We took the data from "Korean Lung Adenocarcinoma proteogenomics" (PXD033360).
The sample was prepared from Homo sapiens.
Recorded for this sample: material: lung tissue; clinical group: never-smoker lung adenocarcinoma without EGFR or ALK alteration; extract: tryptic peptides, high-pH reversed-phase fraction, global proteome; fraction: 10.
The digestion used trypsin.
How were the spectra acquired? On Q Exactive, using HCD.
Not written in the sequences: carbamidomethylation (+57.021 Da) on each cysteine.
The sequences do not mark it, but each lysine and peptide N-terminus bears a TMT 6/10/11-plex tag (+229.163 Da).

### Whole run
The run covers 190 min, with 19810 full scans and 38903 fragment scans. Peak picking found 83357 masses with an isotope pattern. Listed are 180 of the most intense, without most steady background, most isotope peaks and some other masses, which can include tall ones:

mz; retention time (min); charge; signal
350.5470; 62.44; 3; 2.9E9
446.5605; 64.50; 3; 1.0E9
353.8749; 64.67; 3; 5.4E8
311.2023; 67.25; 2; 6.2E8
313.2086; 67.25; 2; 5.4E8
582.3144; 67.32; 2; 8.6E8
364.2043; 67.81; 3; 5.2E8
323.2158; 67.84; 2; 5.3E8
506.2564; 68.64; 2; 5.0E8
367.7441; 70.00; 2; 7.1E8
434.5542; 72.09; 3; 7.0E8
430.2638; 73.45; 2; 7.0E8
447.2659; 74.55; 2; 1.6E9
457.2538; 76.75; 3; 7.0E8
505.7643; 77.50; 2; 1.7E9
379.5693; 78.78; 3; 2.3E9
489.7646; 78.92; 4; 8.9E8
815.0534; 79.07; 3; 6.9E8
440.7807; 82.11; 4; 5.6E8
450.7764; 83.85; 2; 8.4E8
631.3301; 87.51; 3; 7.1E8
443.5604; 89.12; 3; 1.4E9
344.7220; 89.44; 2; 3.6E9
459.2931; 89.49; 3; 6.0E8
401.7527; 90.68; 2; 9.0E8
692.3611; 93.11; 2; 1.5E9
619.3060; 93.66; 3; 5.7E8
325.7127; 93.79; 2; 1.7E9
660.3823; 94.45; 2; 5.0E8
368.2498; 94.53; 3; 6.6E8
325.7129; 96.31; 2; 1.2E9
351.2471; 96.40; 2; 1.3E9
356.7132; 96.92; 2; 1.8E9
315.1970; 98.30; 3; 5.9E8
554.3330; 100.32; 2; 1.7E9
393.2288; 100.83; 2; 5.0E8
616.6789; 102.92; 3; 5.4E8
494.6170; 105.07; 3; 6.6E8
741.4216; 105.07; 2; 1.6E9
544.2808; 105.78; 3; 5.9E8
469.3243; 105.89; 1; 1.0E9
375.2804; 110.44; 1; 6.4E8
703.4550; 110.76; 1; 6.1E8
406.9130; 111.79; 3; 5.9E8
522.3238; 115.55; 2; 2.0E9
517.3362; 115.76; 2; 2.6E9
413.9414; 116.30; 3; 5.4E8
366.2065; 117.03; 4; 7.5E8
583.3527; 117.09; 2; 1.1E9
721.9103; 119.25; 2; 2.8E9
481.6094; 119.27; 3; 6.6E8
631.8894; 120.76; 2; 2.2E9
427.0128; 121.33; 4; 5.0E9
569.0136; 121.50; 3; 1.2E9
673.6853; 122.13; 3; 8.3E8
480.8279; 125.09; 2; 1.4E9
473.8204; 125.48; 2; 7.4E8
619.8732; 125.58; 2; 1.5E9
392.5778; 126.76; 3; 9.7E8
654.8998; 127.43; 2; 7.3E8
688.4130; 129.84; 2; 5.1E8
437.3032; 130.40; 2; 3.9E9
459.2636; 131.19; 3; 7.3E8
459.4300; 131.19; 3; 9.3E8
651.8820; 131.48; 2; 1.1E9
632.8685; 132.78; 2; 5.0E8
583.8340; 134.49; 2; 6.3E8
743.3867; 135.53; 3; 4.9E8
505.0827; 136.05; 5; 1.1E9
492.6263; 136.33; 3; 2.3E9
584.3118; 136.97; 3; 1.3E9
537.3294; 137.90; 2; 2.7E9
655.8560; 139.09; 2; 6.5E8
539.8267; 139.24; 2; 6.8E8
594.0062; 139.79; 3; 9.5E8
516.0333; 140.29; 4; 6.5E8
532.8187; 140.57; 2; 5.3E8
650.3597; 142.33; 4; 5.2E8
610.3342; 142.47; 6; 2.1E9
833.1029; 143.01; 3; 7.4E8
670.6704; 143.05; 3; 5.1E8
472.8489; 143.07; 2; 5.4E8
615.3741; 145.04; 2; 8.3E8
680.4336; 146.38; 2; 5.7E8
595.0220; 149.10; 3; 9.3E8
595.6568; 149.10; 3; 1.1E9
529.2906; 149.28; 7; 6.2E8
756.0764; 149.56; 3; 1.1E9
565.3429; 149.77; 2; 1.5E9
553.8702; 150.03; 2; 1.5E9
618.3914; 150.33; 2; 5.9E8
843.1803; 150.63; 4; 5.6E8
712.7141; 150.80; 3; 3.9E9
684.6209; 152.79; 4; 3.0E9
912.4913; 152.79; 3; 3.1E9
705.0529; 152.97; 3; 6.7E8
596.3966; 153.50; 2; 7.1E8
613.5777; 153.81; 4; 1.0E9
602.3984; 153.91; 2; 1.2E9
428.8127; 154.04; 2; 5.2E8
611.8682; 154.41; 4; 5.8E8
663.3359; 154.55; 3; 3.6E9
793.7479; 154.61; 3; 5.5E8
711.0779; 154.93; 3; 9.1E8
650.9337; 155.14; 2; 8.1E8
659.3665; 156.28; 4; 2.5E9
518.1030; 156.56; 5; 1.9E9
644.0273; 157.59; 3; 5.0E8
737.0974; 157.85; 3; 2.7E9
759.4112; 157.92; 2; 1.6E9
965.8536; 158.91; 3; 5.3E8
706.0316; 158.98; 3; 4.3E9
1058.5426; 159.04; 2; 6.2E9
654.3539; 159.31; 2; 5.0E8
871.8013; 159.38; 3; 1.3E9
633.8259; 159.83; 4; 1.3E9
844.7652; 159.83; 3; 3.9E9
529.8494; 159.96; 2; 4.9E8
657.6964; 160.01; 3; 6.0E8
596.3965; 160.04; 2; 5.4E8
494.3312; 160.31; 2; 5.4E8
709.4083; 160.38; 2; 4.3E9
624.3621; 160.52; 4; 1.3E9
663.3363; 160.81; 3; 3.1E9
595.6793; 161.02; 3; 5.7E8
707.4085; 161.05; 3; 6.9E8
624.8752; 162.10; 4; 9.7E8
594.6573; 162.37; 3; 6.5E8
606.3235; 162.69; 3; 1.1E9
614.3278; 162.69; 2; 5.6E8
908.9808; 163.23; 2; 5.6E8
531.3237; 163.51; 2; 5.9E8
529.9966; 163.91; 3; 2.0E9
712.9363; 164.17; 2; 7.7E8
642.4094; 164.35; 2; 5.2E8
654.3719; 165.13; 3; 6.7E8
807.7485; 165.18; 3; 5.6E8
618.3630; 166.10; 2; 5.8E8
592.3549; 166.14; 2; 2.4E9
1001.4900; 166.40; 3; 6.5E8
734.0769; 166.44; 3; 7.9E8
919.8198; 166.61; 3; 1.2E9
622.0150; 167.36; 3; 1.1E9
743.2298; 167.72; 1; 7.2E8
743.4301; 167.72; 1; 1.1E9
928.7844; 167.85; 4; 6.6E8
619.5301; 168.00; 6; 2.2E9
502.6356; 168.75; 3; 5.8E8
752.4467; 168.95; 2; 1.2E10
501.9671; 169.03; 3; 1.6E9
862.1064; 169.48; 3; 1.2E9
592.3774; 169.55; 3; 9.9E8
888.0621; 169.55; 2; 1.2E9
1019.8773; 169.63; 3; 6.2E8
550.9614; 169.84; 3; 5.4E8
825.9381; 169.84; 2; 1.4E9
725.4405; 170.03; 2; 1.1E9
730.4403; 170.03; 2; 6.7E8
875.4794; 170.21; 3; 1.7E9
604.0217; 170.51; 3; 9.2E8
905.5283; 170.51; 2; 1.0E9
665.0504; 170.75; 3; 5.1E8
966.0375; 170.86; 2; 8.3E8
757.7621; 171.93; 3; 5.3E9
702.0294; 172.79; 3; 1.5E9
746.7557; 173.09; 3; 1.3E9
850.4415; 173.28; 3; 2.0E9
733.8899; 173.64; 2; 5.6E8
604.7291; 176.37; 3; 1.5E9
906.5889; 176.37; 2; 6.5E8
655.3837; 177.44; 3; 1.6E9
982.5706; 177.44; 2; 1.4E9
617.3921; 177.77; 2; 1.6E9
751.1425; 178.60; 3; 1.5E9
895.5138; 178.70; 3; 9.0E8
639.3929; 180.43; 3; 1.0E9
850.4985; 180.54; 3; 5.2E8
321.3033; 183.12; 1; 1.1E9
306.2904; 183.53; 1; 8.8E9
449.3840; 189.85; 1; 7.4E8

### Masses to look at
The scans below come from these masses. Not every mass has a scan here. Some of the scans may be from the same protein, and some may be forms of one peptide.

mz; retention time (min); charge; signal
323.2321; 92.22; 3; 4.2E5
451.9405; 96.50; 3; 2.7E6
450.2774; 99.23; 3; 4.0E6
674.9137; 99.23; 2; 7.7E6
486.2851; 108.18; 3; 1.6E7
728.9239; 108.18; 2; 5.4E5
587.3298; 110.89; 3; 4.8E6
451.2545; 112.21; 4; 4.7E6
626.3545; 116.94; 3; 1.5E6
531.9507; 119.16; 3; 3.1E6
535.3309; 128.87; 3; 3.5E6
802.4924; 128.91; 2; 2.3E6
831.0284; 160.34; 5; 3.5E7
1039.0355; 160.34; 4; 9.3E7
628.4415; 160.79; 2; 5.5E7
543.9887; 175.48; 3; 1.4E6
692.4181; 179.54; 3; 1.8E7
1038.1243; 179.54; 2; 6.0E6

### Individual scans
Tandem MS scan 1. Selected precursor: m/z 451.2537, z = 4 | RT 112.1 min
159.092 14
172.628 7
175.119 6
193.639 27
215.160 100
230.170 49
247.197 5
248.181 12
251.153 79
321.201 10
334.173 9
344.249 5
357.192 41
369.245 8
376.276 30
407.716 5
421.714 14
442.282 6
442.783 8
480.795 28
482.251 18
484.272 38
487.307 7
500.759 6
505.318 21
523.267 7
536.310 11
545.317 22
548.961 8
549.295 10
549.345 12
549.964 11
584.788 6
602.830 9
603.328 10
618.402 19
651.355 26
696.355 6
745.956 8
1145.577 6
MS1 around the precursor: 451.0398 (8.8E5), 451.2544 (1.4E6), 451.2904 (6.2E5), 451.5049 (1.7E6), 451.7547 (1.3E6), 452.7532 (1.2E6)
Peak labels: 376.276 y1 +K; 505.318 y2 +E; 618.402 y3 +L; 480.795 y5++ +WR; 545.317 y6++ +E; 602.830 y7++ +D; 651.355 y8++ +P; 193.639 b1++ +R; 251.153 b2++ +D; 357.192 b4++ +PD; 421.714 b5++ +E; 487.307 y2-H2O; 536.310 y6-H2O++; 484.272 b2-NH3; 696.355 b4-NH3; 159.092 Imm-W; 230.170 intact tag; 603.328 y7++ isotope
Suggested sequence: RDPDEWRLEK (99%)
Protein: Vesicle transport protein USE1 (USE1, Q9NZ43)

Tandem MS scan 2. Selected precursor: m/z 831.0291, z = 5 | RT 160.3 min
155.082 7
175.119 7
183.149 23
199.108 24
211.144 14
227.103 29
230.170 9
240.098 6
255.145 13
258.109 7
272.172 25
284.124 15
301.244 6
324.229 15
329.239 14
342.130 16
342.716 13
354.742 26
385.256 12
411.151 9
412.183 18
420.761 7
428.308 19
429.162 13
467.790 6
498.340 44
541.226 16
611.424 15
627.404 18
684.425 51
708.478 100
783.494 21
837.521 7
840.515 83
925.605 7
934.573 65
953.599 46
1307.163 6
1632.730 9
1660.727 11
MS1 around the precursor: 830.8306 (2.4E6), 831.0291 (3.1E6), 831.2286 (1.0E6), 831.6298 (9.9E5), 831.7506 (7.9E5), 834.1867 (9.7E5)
Peak labels: 175.119 y1 +R; 272.172 y2 +P; 385.256 y3 +I; 498.340 y4 +L; 611.424 y5 +I; 708.478 y6 +P; 354.742 y6++; 837.521 y7 +E; 934.573 y8 +P; 467.790 y8++; 329.239 b1 +V; 428.308 b2 +V; 627.404 b4 +AQ; 684.425 b5 +G; 783.494 b6 +V; 840.515 b7 +G; 953.599 b8 +I; 255.145 y2-NH3; 301.244 a1; 925.605 a8; 155.082 PG internal; 183.149 IP-CO internal; 199.108 PE-CO internal; 211.144 IP internal; 227.103 PE internal; 240.098 EQ-H2O internal; 258.109 EQ internal; 284.124 PGE internal; 324.229 PIL internal; 342.130 PED internal; 412.183 PGEQ internal; 429.162 PEDS internal; 541.226 PGEQE internal; 230.170 intact tag
Suggested sequence: VVAQGVGIPEDSIFTM(ox)ADRGECVPGEQEPEPILIPR (90%)
Protein: Protein AMBP (AMBP, P02760)

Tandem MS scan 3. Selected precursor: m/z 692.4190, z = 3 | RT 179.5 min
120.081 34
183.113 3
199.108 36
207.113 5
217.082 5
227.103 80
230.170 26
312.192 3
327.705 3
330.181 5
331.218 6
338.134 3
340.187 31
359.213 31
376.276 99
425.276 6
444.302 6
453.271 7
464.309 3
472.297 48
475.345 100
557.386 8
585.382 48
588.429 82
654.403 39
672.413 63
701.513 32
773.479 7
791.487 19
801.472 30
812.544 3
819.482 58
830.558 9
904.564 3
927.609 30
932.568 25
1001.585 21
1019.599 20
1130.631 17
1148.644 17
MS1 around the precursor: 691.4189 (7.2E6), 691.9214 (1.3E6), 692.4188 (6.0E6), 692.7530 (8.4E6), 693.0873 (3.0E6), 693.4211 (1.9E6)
Peak labels: 376.276 y1 +K; 475.345 y2 +V; 588.429 y3 +L; 701.513 y4 +I; 830.558 y5 +E; 927.609 y6 +P; 464.309 y6++; 359.213 b1 +E; 472.297 b2 +L; 585.382 b3 +I; 672.413 b4 +S; 819.482 b5 +F; 932.568 b6 +L; 1019.599 b7 +S; 1148.644 b8 +E; 812.544 y5-H2O; 654.403 b4-H2O; 801.472 b5-H2O; 1001.585 b7-H2O; 1130.631 b8-H2O; 331.218 a1; 444.302 a2; 557.386 a3; 791.487 a5; 199.108 EP-CO internal; 217.082 SE internal; 227.103 EP internal; 340.187 PEI internal; 453.271 PEIL internal; 120.081 Imm-F; 230.170 intact tag
Suggested sequence: ELISFLSEPEILVK (99%)
Protein: RAB7A-interacting MON1-CCZ1 complex subunit 1 (RIMOC1, A6NDU8)

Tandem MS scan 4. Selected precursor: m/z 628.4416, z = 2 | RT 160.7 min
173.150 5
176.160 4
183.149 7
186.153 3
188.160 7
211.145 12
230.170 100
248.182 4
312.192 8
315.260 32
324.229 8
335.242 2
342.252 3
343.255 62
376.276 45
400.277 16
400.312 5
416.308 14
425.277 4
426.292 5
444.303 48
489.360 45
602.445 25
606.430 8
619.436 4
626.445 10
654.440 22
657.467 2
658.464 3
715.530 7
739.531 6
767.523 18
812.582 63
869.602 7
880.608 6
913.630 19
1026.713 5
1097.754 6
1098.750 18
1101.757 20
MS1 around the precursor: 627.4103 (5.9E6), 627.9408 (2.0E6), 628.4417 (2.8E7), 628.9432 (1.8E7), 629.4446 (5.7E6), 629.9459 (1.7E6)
Peak labels: 376.276 y1 +K; 489.360 y2 +L; 602.445 y3 +I; 715.530 y4 +L; 812.582 y5 +P; 913.630 y6 +T; 343.255 b1 +L; 444.303 b2 +T; 654.440 b4 +PL; 767.523 b5 +I; 880.608 b6 +L; 426.292 b2-H2O; 315.260 a1; 416.308 a2; 626.445 a4; 739.531 a5; 619.436 parent-H2O++; 183.149 PL-CO internal; 211.145 PL internal; 312.192 TPL internal; 324.229 PLI internal; 425.277 TPLI internal; 230.170 intact tag
Suggested sequence: LTPLILK (90%)

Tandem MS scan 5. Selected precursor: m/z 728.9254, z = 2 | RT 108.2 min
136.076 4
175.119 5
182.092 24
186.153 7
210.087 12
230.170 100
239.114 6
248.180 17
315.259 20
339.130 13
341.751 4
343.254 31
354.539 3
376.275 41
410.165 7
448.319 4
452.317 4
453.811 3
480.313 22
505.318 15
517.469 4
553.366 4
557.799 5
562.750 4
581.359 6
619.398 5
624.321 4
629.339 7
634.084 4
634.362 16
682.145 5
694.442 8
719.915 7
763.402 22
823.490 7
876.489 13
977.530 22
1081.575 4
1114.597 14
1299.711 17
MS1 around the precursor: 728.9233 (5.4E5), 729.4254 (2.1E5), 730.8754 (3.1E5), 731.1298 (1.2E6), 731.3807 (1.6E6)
Peak labels: 376.275 y1 +K; 505.318 y2 +E; 634.362 y3 +E; 763.402 y4 +E; 876.489 y5 +L; 977.530 y6 +T; 1114.597 y7 +H; 557.799 y7++; 343.254 b1 +L; 480.313 b2 +H; 581.359 b3 +T; 694.442 b4 +L; 823.490 b5 +E; 1081.575 b7 +EE; 315.259 a1; 452.317 a2; 553.366 a3; 719.915 parent-H2O++; 239.114 HT internal; 230.170 intact tag
Suggested sequence: LHTLEEEK (99%)
Protein: Structural maintenance of chromosomes protein 3 (SMC3, Q9UQE7)

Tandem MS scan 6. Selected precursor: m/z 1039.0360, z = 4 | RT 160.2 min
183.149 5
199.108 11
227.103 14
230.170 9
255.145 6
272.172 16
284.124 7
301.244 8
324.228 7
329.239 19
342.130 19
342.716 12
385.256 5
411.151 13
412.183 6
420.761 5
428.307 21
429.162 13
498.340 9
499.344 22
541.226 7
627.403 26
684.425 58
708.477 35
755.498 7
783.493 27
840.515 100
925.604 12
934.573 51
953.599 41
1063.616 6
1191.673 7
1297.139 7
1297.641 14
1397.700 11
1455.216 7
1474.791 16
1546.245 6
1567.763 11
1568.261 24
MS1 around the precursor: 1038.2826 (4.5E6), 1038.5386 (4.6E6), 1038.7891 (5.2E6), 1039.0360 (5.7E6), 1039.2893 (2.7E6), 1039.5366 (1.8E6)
Peak labels: 272.172 y2 +PR; 385.256 y3 +I; 498.340 y4 +L; 708.477 y6 +PI; 934.573 y8 +PE; 1063.616 y9 +E; 1191.673 y10 +Q; 1474.791 y13 +PGE; 329.239 b1 +V; 428.307 b2 +V; 499.344 b3 +A; 627.403 b4 +Q; 684.425 b5 +G; 783.493 b6 +V; 840.515 b7 +G; 953.599 b8 +I; 255.145 y2-NH3; 301.244 a1; 755.498 a6; 925.604 a8; 199.108 PE-CO internal; 227.103 PE internal; 284.124 PGE internal; 324.228 PIL internal; 342.130 PED internal; 412.183 PGEQ internal; 429.162 PEDS internal; 541.226 PGEQE internal; 230.170 intact tag
Suggested sequence: VVAQGVGIPEDSIFTM(ox)ADRGECVPGEQEPEPILIPR via the M+2 peak (70%) or VVAQGVGIP(ox)EDSIFTMADRGECVPGEQEPEPILIPR via the M+2 peak (15%)
The fragments leave the site open.
Protein: Protein AMBP (AMBP, P02760)

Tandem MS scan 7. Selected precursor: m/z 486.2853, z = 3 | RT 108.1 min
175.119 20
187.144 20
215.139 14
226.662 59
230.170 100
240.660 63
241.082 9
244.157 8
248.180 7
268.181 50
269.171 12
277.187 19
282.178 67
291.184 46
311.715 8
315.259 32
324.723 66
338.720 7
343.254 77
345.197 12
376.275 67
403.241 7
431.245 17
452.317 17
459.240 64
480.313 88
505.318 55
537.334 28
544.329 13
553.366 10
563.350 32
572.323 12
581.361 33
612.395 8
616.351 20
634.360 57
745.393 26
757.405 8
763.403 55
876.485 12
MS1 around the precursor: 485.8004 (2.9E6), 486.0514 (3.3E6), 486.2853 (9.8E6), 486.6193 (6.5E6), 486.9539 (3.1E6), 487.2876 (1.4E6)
The same neutral mass as scan 5, in a different charge state and at about the same time. Shared peaks include scan 5's b1, b2, b3, y1, y2, y3, y4 and y5.
Peak labels: 376.275 y1 +K; 505.318 y2 +E; 634.360 y3 +E; 763.403 y4 +E; 876.485 y5 +L; 343.254 b1 +L; 480.313 b2 +H; 240.660 b2++; 581.361 b3 +T; 291.184 b3++; 244.157 y2-H2O++; 616.351 y3-H2O; 745.393 y4-H2O; 563.350 b3-H2O; 282.178 b3-H2O++; 338.720 b4-H2O++; 403.241 b5-H2O++; 315.259 a1; 452.317 a2; 553.366 a3; 187.144 TL-CO internal; 215.139 TL internal; 230.170 intact tag
Suggested sequence: LHTLEEEK (99%)
Protein: Structural maintenance of chromosomes protein 3 (SMC3, Q9UQE7)

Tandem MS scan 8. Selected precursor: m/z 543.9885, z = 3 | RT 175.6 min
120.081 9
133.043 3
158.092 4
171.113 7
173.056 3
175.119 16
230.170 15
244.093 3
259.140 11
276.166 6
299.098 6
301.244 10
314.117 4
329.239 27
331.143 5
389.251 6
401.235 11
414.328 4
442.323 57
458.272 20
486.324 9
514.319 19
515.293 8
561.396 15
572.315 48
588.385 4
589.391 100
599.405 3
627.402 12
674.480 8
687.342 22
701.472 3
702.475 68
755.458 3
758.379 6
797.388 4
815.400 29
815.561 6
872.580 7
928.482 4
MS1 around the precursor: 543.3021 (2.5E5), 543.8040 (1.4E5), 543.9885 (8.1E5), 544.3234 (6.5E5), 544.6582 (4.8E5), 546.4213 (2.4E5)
Peak labels: no ion series assigned
Suggested sequence: not identified

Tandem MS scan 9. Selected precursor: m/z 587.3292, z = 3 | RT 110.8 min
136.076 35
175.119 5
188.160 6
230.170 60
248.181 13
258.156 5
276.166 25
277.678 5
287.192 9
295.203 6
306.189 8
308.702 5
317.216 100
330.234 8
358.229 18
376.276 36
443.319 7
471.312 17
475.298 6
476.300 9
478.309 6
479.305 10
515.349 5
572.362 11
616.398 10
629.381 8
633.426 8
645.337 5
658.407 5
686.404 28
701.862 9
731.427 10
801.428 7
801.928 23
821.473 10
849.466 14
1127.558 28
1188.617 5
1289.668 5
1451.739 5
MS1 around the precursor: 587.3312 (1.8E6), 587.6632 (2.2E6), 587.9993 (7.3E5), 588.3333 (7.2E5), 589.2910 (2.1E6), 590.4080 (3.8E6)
Peak labels: 376.276 y1 +K; 633.426 y3 +TR; 317.216 y3++; 1188.617 y8; 1289.668 y9 +T; 645.337 y9++; 287.192 b1 +G; 358.229 b2 +A; 471.312 b3 +L; 572.362 b4 +T; 629.381 b5 +G; 686.404 b6 +G; 849.466 b7 +Y; 1127.558 b9 +YD; 515.349 y2-NH3; 616.398 y3-NH3; 308.702 y3-NH3++; 731.427 y4-NH3; 330.234 a2; 443.319 a3; 658.407 a6; 821.473 a7; 258.156 TR internal; 136.076 Imm-Y; 230.170 intact tag
Suggested sequence: GALTGGYYDTRK (99%)
Protein: Structural maintenance of chromosomes protein 3 (SMC3, Q9UQE7)

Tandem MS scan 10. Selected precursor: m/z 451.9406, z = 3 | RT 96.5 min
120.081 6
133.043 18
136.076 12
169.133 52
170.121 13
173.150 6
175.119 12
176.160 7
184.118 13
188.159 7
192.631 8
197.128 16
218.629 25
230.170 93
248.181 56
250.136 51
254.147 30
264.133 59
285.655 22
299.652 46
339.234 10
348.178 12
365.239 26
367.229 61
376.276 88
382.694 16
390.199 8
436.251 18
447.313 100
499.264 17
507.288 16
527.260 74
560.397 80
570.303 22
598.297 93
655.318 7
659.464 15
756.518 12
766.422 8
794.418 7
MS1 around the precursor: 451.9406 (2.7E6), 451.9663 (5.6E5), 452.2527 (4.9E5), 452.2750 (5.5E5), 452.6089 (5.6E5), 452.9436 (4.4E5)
Peak labels: 376.276 y1 +K; 447.313 y2 +A; 560.397 y3 +L; 659.464 y4 +V; 756.518 y5 +P; 367.229 b1 +H; 184.118 b1++; 527.260 b2 +C; 264.133 b2++; 598.297 b3 +A; 299.652 b3++; 348.178 b4++ +P; 794.418 b5 +V; 339.234 a1; 499.264 a2; 570.303 a3; 766.422 a5; 169.133 PV-CO internal; 197.128 PV internal; 133.043 Imm-C(cam); 230.170 intact tag
Suggested sequence: HCAPVLAK (99%)
Protein: Transcription initiation factor TFIID subunit 6 (TAF6, P49848)

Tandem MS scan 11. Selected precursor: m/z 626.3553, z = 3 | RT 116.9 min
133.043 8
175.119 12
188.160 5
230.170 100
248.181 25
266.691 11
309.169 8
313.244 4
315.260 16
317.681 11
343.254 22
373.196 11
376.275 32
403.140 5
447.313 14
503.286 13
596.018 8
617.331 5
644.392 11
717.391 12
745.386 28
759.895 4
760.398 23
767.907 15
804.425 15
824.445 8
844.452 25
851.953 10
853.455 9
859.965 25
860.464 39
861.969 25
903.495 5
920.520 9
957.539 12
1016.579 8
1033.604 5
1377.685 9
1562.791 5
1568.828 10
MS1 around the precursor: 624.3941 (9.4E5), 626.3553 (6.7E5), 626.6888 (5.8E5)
Peak labels: 376.275 y1 +K; 266.691 y2++ +R; 920.520 y5 +VCE; 1033.604 y6 +L; 767.907 y10++; 343.254 b1 +I; 503.286 b2 +C; 617.331 b3 +N; 745.386 b4 +Q; 844.452 b5 +V; 957.539 b6 +L; 644.392 y3-NH3; 804.425 y4-NH3; 903.495 y5-NH3; 1016.579 y6-NH3; 315.260 a1; 717.391 a4; 403.140 CNQ internal; 133.043 Imm-C(cam); 230.170 intact tag
Suggested sequence: ICNQVLVCERK (99%)
Protein: Succinate--CoA ligase [ADP-forming] subunit beta, mitochondrial (SUCLA2, Q9P2R7)

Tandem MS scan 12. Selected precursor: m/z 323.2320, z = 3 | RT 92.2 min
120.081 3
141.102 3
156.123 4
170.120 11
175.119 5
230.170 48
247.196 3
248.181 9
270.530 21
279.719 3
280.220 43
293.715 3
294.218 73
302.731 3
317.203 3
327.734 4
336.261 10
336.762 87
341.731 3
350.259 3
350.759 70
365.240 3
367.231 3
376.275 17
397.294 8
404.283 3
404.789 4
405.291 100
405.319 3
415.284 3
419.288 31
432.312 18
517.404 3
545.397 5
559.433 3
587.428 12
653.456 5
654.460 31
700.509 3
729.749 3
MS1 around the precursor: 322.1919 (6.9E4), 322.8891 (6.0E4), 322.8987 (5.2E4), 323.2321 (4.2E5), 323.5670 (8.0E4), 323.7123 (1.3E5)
Peak labels: no ion series assigned
Suggested sequence: not identified

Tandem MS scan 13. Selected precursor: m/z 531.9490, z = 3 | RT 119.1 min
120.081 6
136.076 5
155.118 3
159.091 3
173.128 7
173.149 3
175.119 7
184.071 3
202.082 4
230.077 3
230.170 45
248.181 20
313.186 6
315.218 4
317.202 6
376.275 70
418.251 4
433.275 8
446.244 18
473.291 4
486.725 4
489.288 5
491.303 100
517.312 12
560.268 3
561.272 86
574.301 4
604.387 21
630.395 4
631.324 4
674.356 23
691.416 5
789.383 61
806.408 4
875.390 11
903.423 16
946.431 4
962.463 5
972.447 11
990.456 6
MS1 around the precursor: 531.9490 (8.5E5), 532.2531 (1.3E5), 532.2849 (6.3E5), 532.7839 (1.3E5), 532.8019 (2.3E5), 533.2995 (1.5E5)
Peak labels: 376.275 y1 +K; 491.303 y2 +D; 604.387 y3 +I; 691.416 y4 +S; 317.202 b1 +S; 446.244 b2 +E; 561.272 b3 +D; 674.356 b4 +L; 789.383 b5 +D; 903.423 b6 +N; 990.456 b7 +S; 473.291 y2-H2O; 972.447 b7-H2O; 418.251 a2; 962.463 a7; 184.071 NS-H2O internal; 202.082 NS internal; 230.077 DN internal; 230.170 intact tag
Suggested sequence: SEDLDNSIDK (99%)
Protein: Structural maintenance of chromosomes protein 3 (SMC3, Q9UQE7)

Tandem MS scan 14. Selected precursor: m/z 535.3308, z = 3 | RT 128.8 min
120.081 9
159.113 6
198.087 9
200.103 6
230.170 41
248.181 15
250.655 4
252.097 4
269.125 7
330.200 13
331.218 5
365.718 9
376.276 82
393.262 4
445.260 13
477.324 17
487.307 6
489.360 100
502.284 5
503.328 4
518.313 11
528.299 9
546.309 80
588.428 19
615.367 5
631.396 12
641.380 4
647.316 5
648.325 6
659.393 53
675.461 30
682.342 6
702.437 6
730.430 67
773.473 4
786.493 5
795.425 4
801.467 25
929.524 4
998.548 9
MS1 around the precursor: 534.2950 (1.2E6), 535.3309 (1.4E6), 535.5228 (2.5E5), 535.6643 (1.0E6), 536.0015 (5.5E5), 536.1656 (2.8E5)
Peak labels: 376.276 y1 +K; 489.360 y2 +I; 588.428 y3 +V; 675.461 y4 +S; 331.218 b1 +T; 445.260 b2 +N; 546.309 b3 +T; 659.393 b4 +L; 730.430 b5 +A; 801.467 b6 +A; 929.524 b7 +Q; 786.493 y5-NH3; 393.262 y5-H2O++; 528.299 b3-H2O; 641.380 b4-H2O; 998.548 b8-H2O; 518.313 a3; 631.396 a4; 702.437 a5; 773.473 a6; 200.103 AQ internal; 230.170 intact tag
Suggested sequence: TNTLAAQSVIK (99%)
Protein: Vesicle transport protein USE1 (USE1, Q9NZ43)

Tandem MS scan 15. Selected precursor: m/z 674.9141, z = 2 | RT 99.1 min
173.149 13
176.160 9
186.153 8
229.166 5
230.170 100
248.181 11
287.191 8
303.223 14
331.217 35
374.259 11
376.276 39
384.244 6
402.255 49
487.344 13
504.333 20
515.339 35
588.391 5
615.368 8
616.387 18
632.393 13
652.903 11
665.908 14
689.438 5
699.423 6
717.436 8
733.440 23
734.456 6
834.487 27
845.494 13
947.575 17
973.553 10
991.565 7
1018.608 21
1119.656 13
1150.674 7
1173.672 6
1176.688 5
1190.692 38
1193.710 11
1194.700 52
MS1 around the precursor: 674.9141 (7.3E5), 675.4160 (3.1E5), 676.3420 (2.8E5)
Peak labels: 376.276 y1 +K; 504.333 y2 +Q; 632.393 y3 +Q; 733.440 y4 +T; 834.487 y5 +T; 947.575 y6 +L; 1018.608 y7 +A; 331.217 b1 +T; 402.255 b2 +A; 515.339 b3 +L; 616.387 b4 +T; 717.436 b5 +T; 845.494 b6 +Q; 973.553 b7 +Q; 615.368 y3-NH3; 384.244 b2-H2O; 699.423 b5-H2O; 303.223 a1; 374.259 a2; 487.344 a3; 588.391 a4; 689.438 a5; 665.908 parent-H2O++; 230.170 intact tag
Suggested sequence: TALTTQQK (99%)
Protein: Acyl-protein thioesterase 1 (LYPLA1, O75608)

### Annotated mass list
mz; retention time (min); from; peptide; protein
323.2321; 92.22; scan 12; unknown; -
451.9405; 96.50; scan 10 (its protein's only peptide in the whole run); HCAPVLAK; TAF6 (rests on one peptide)
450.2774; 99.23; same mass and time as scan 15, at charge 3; TALTTQQK; LYPLA1
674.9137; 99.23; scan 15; TALTTQQK; LYPLA1
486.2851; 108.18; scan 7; LHTLEEEK; SMC3
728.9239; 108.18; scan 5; LHTLEEEK; SMC3
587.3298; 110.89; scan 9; GALTGGYYDTRK; SMC3
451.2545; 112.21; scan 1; RDPDEWRLEK; USE1
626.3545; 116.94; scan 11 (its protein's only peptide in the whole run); ICNQVLVCERK; SUCLA2 (rests on one peptide)
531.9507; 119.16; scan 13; SEDLDNSIDK; SMC3
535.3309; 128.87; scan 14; TNTLAAQSVIK; USE1
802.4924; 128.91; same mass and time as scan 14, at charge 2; TNTLAAQSVIK; USE1
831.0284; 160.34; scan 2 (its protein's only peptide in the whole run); VVAQGVGIPEDSIFTM(ox)ADRGECVPGEQEPEPILIPR; AMBP (rests on one peptide)
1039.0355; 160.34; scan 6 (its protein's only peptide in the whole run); VVAQGVGIPEDSIFTM(ox)ADRGECVPGEQEPEPILIPR via the M+2 peak (site uncertain); AMBP (rests on one peptide)
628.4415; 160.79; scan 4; LTPLILK; -
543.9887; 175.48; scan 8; unknown; -
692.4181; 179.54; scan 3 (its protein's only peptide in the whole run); ELISFLSEPEILVK; RIMOC1 (rests on one peptide)
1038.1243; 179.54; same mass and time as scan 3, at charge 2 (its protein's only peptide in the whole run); ELISFLSEPEILVK; RIMOC1 (rests on one peptide)

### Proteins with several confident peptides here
- Scans 1 and 14: 2 peptides of Vesicle transport protein USE1 (USE1, Q9NZ43). These scans cover residues 25-34 and 185-195 of its 259 residues.
- Scans 5, 7, 9 and 13: 3 peptides of Structural maintenance of chromosomes protein 3 (SMC3, Q9UQE7). These scans cover residues 200-207, 662-673 and 880-889 of its 1217 residues.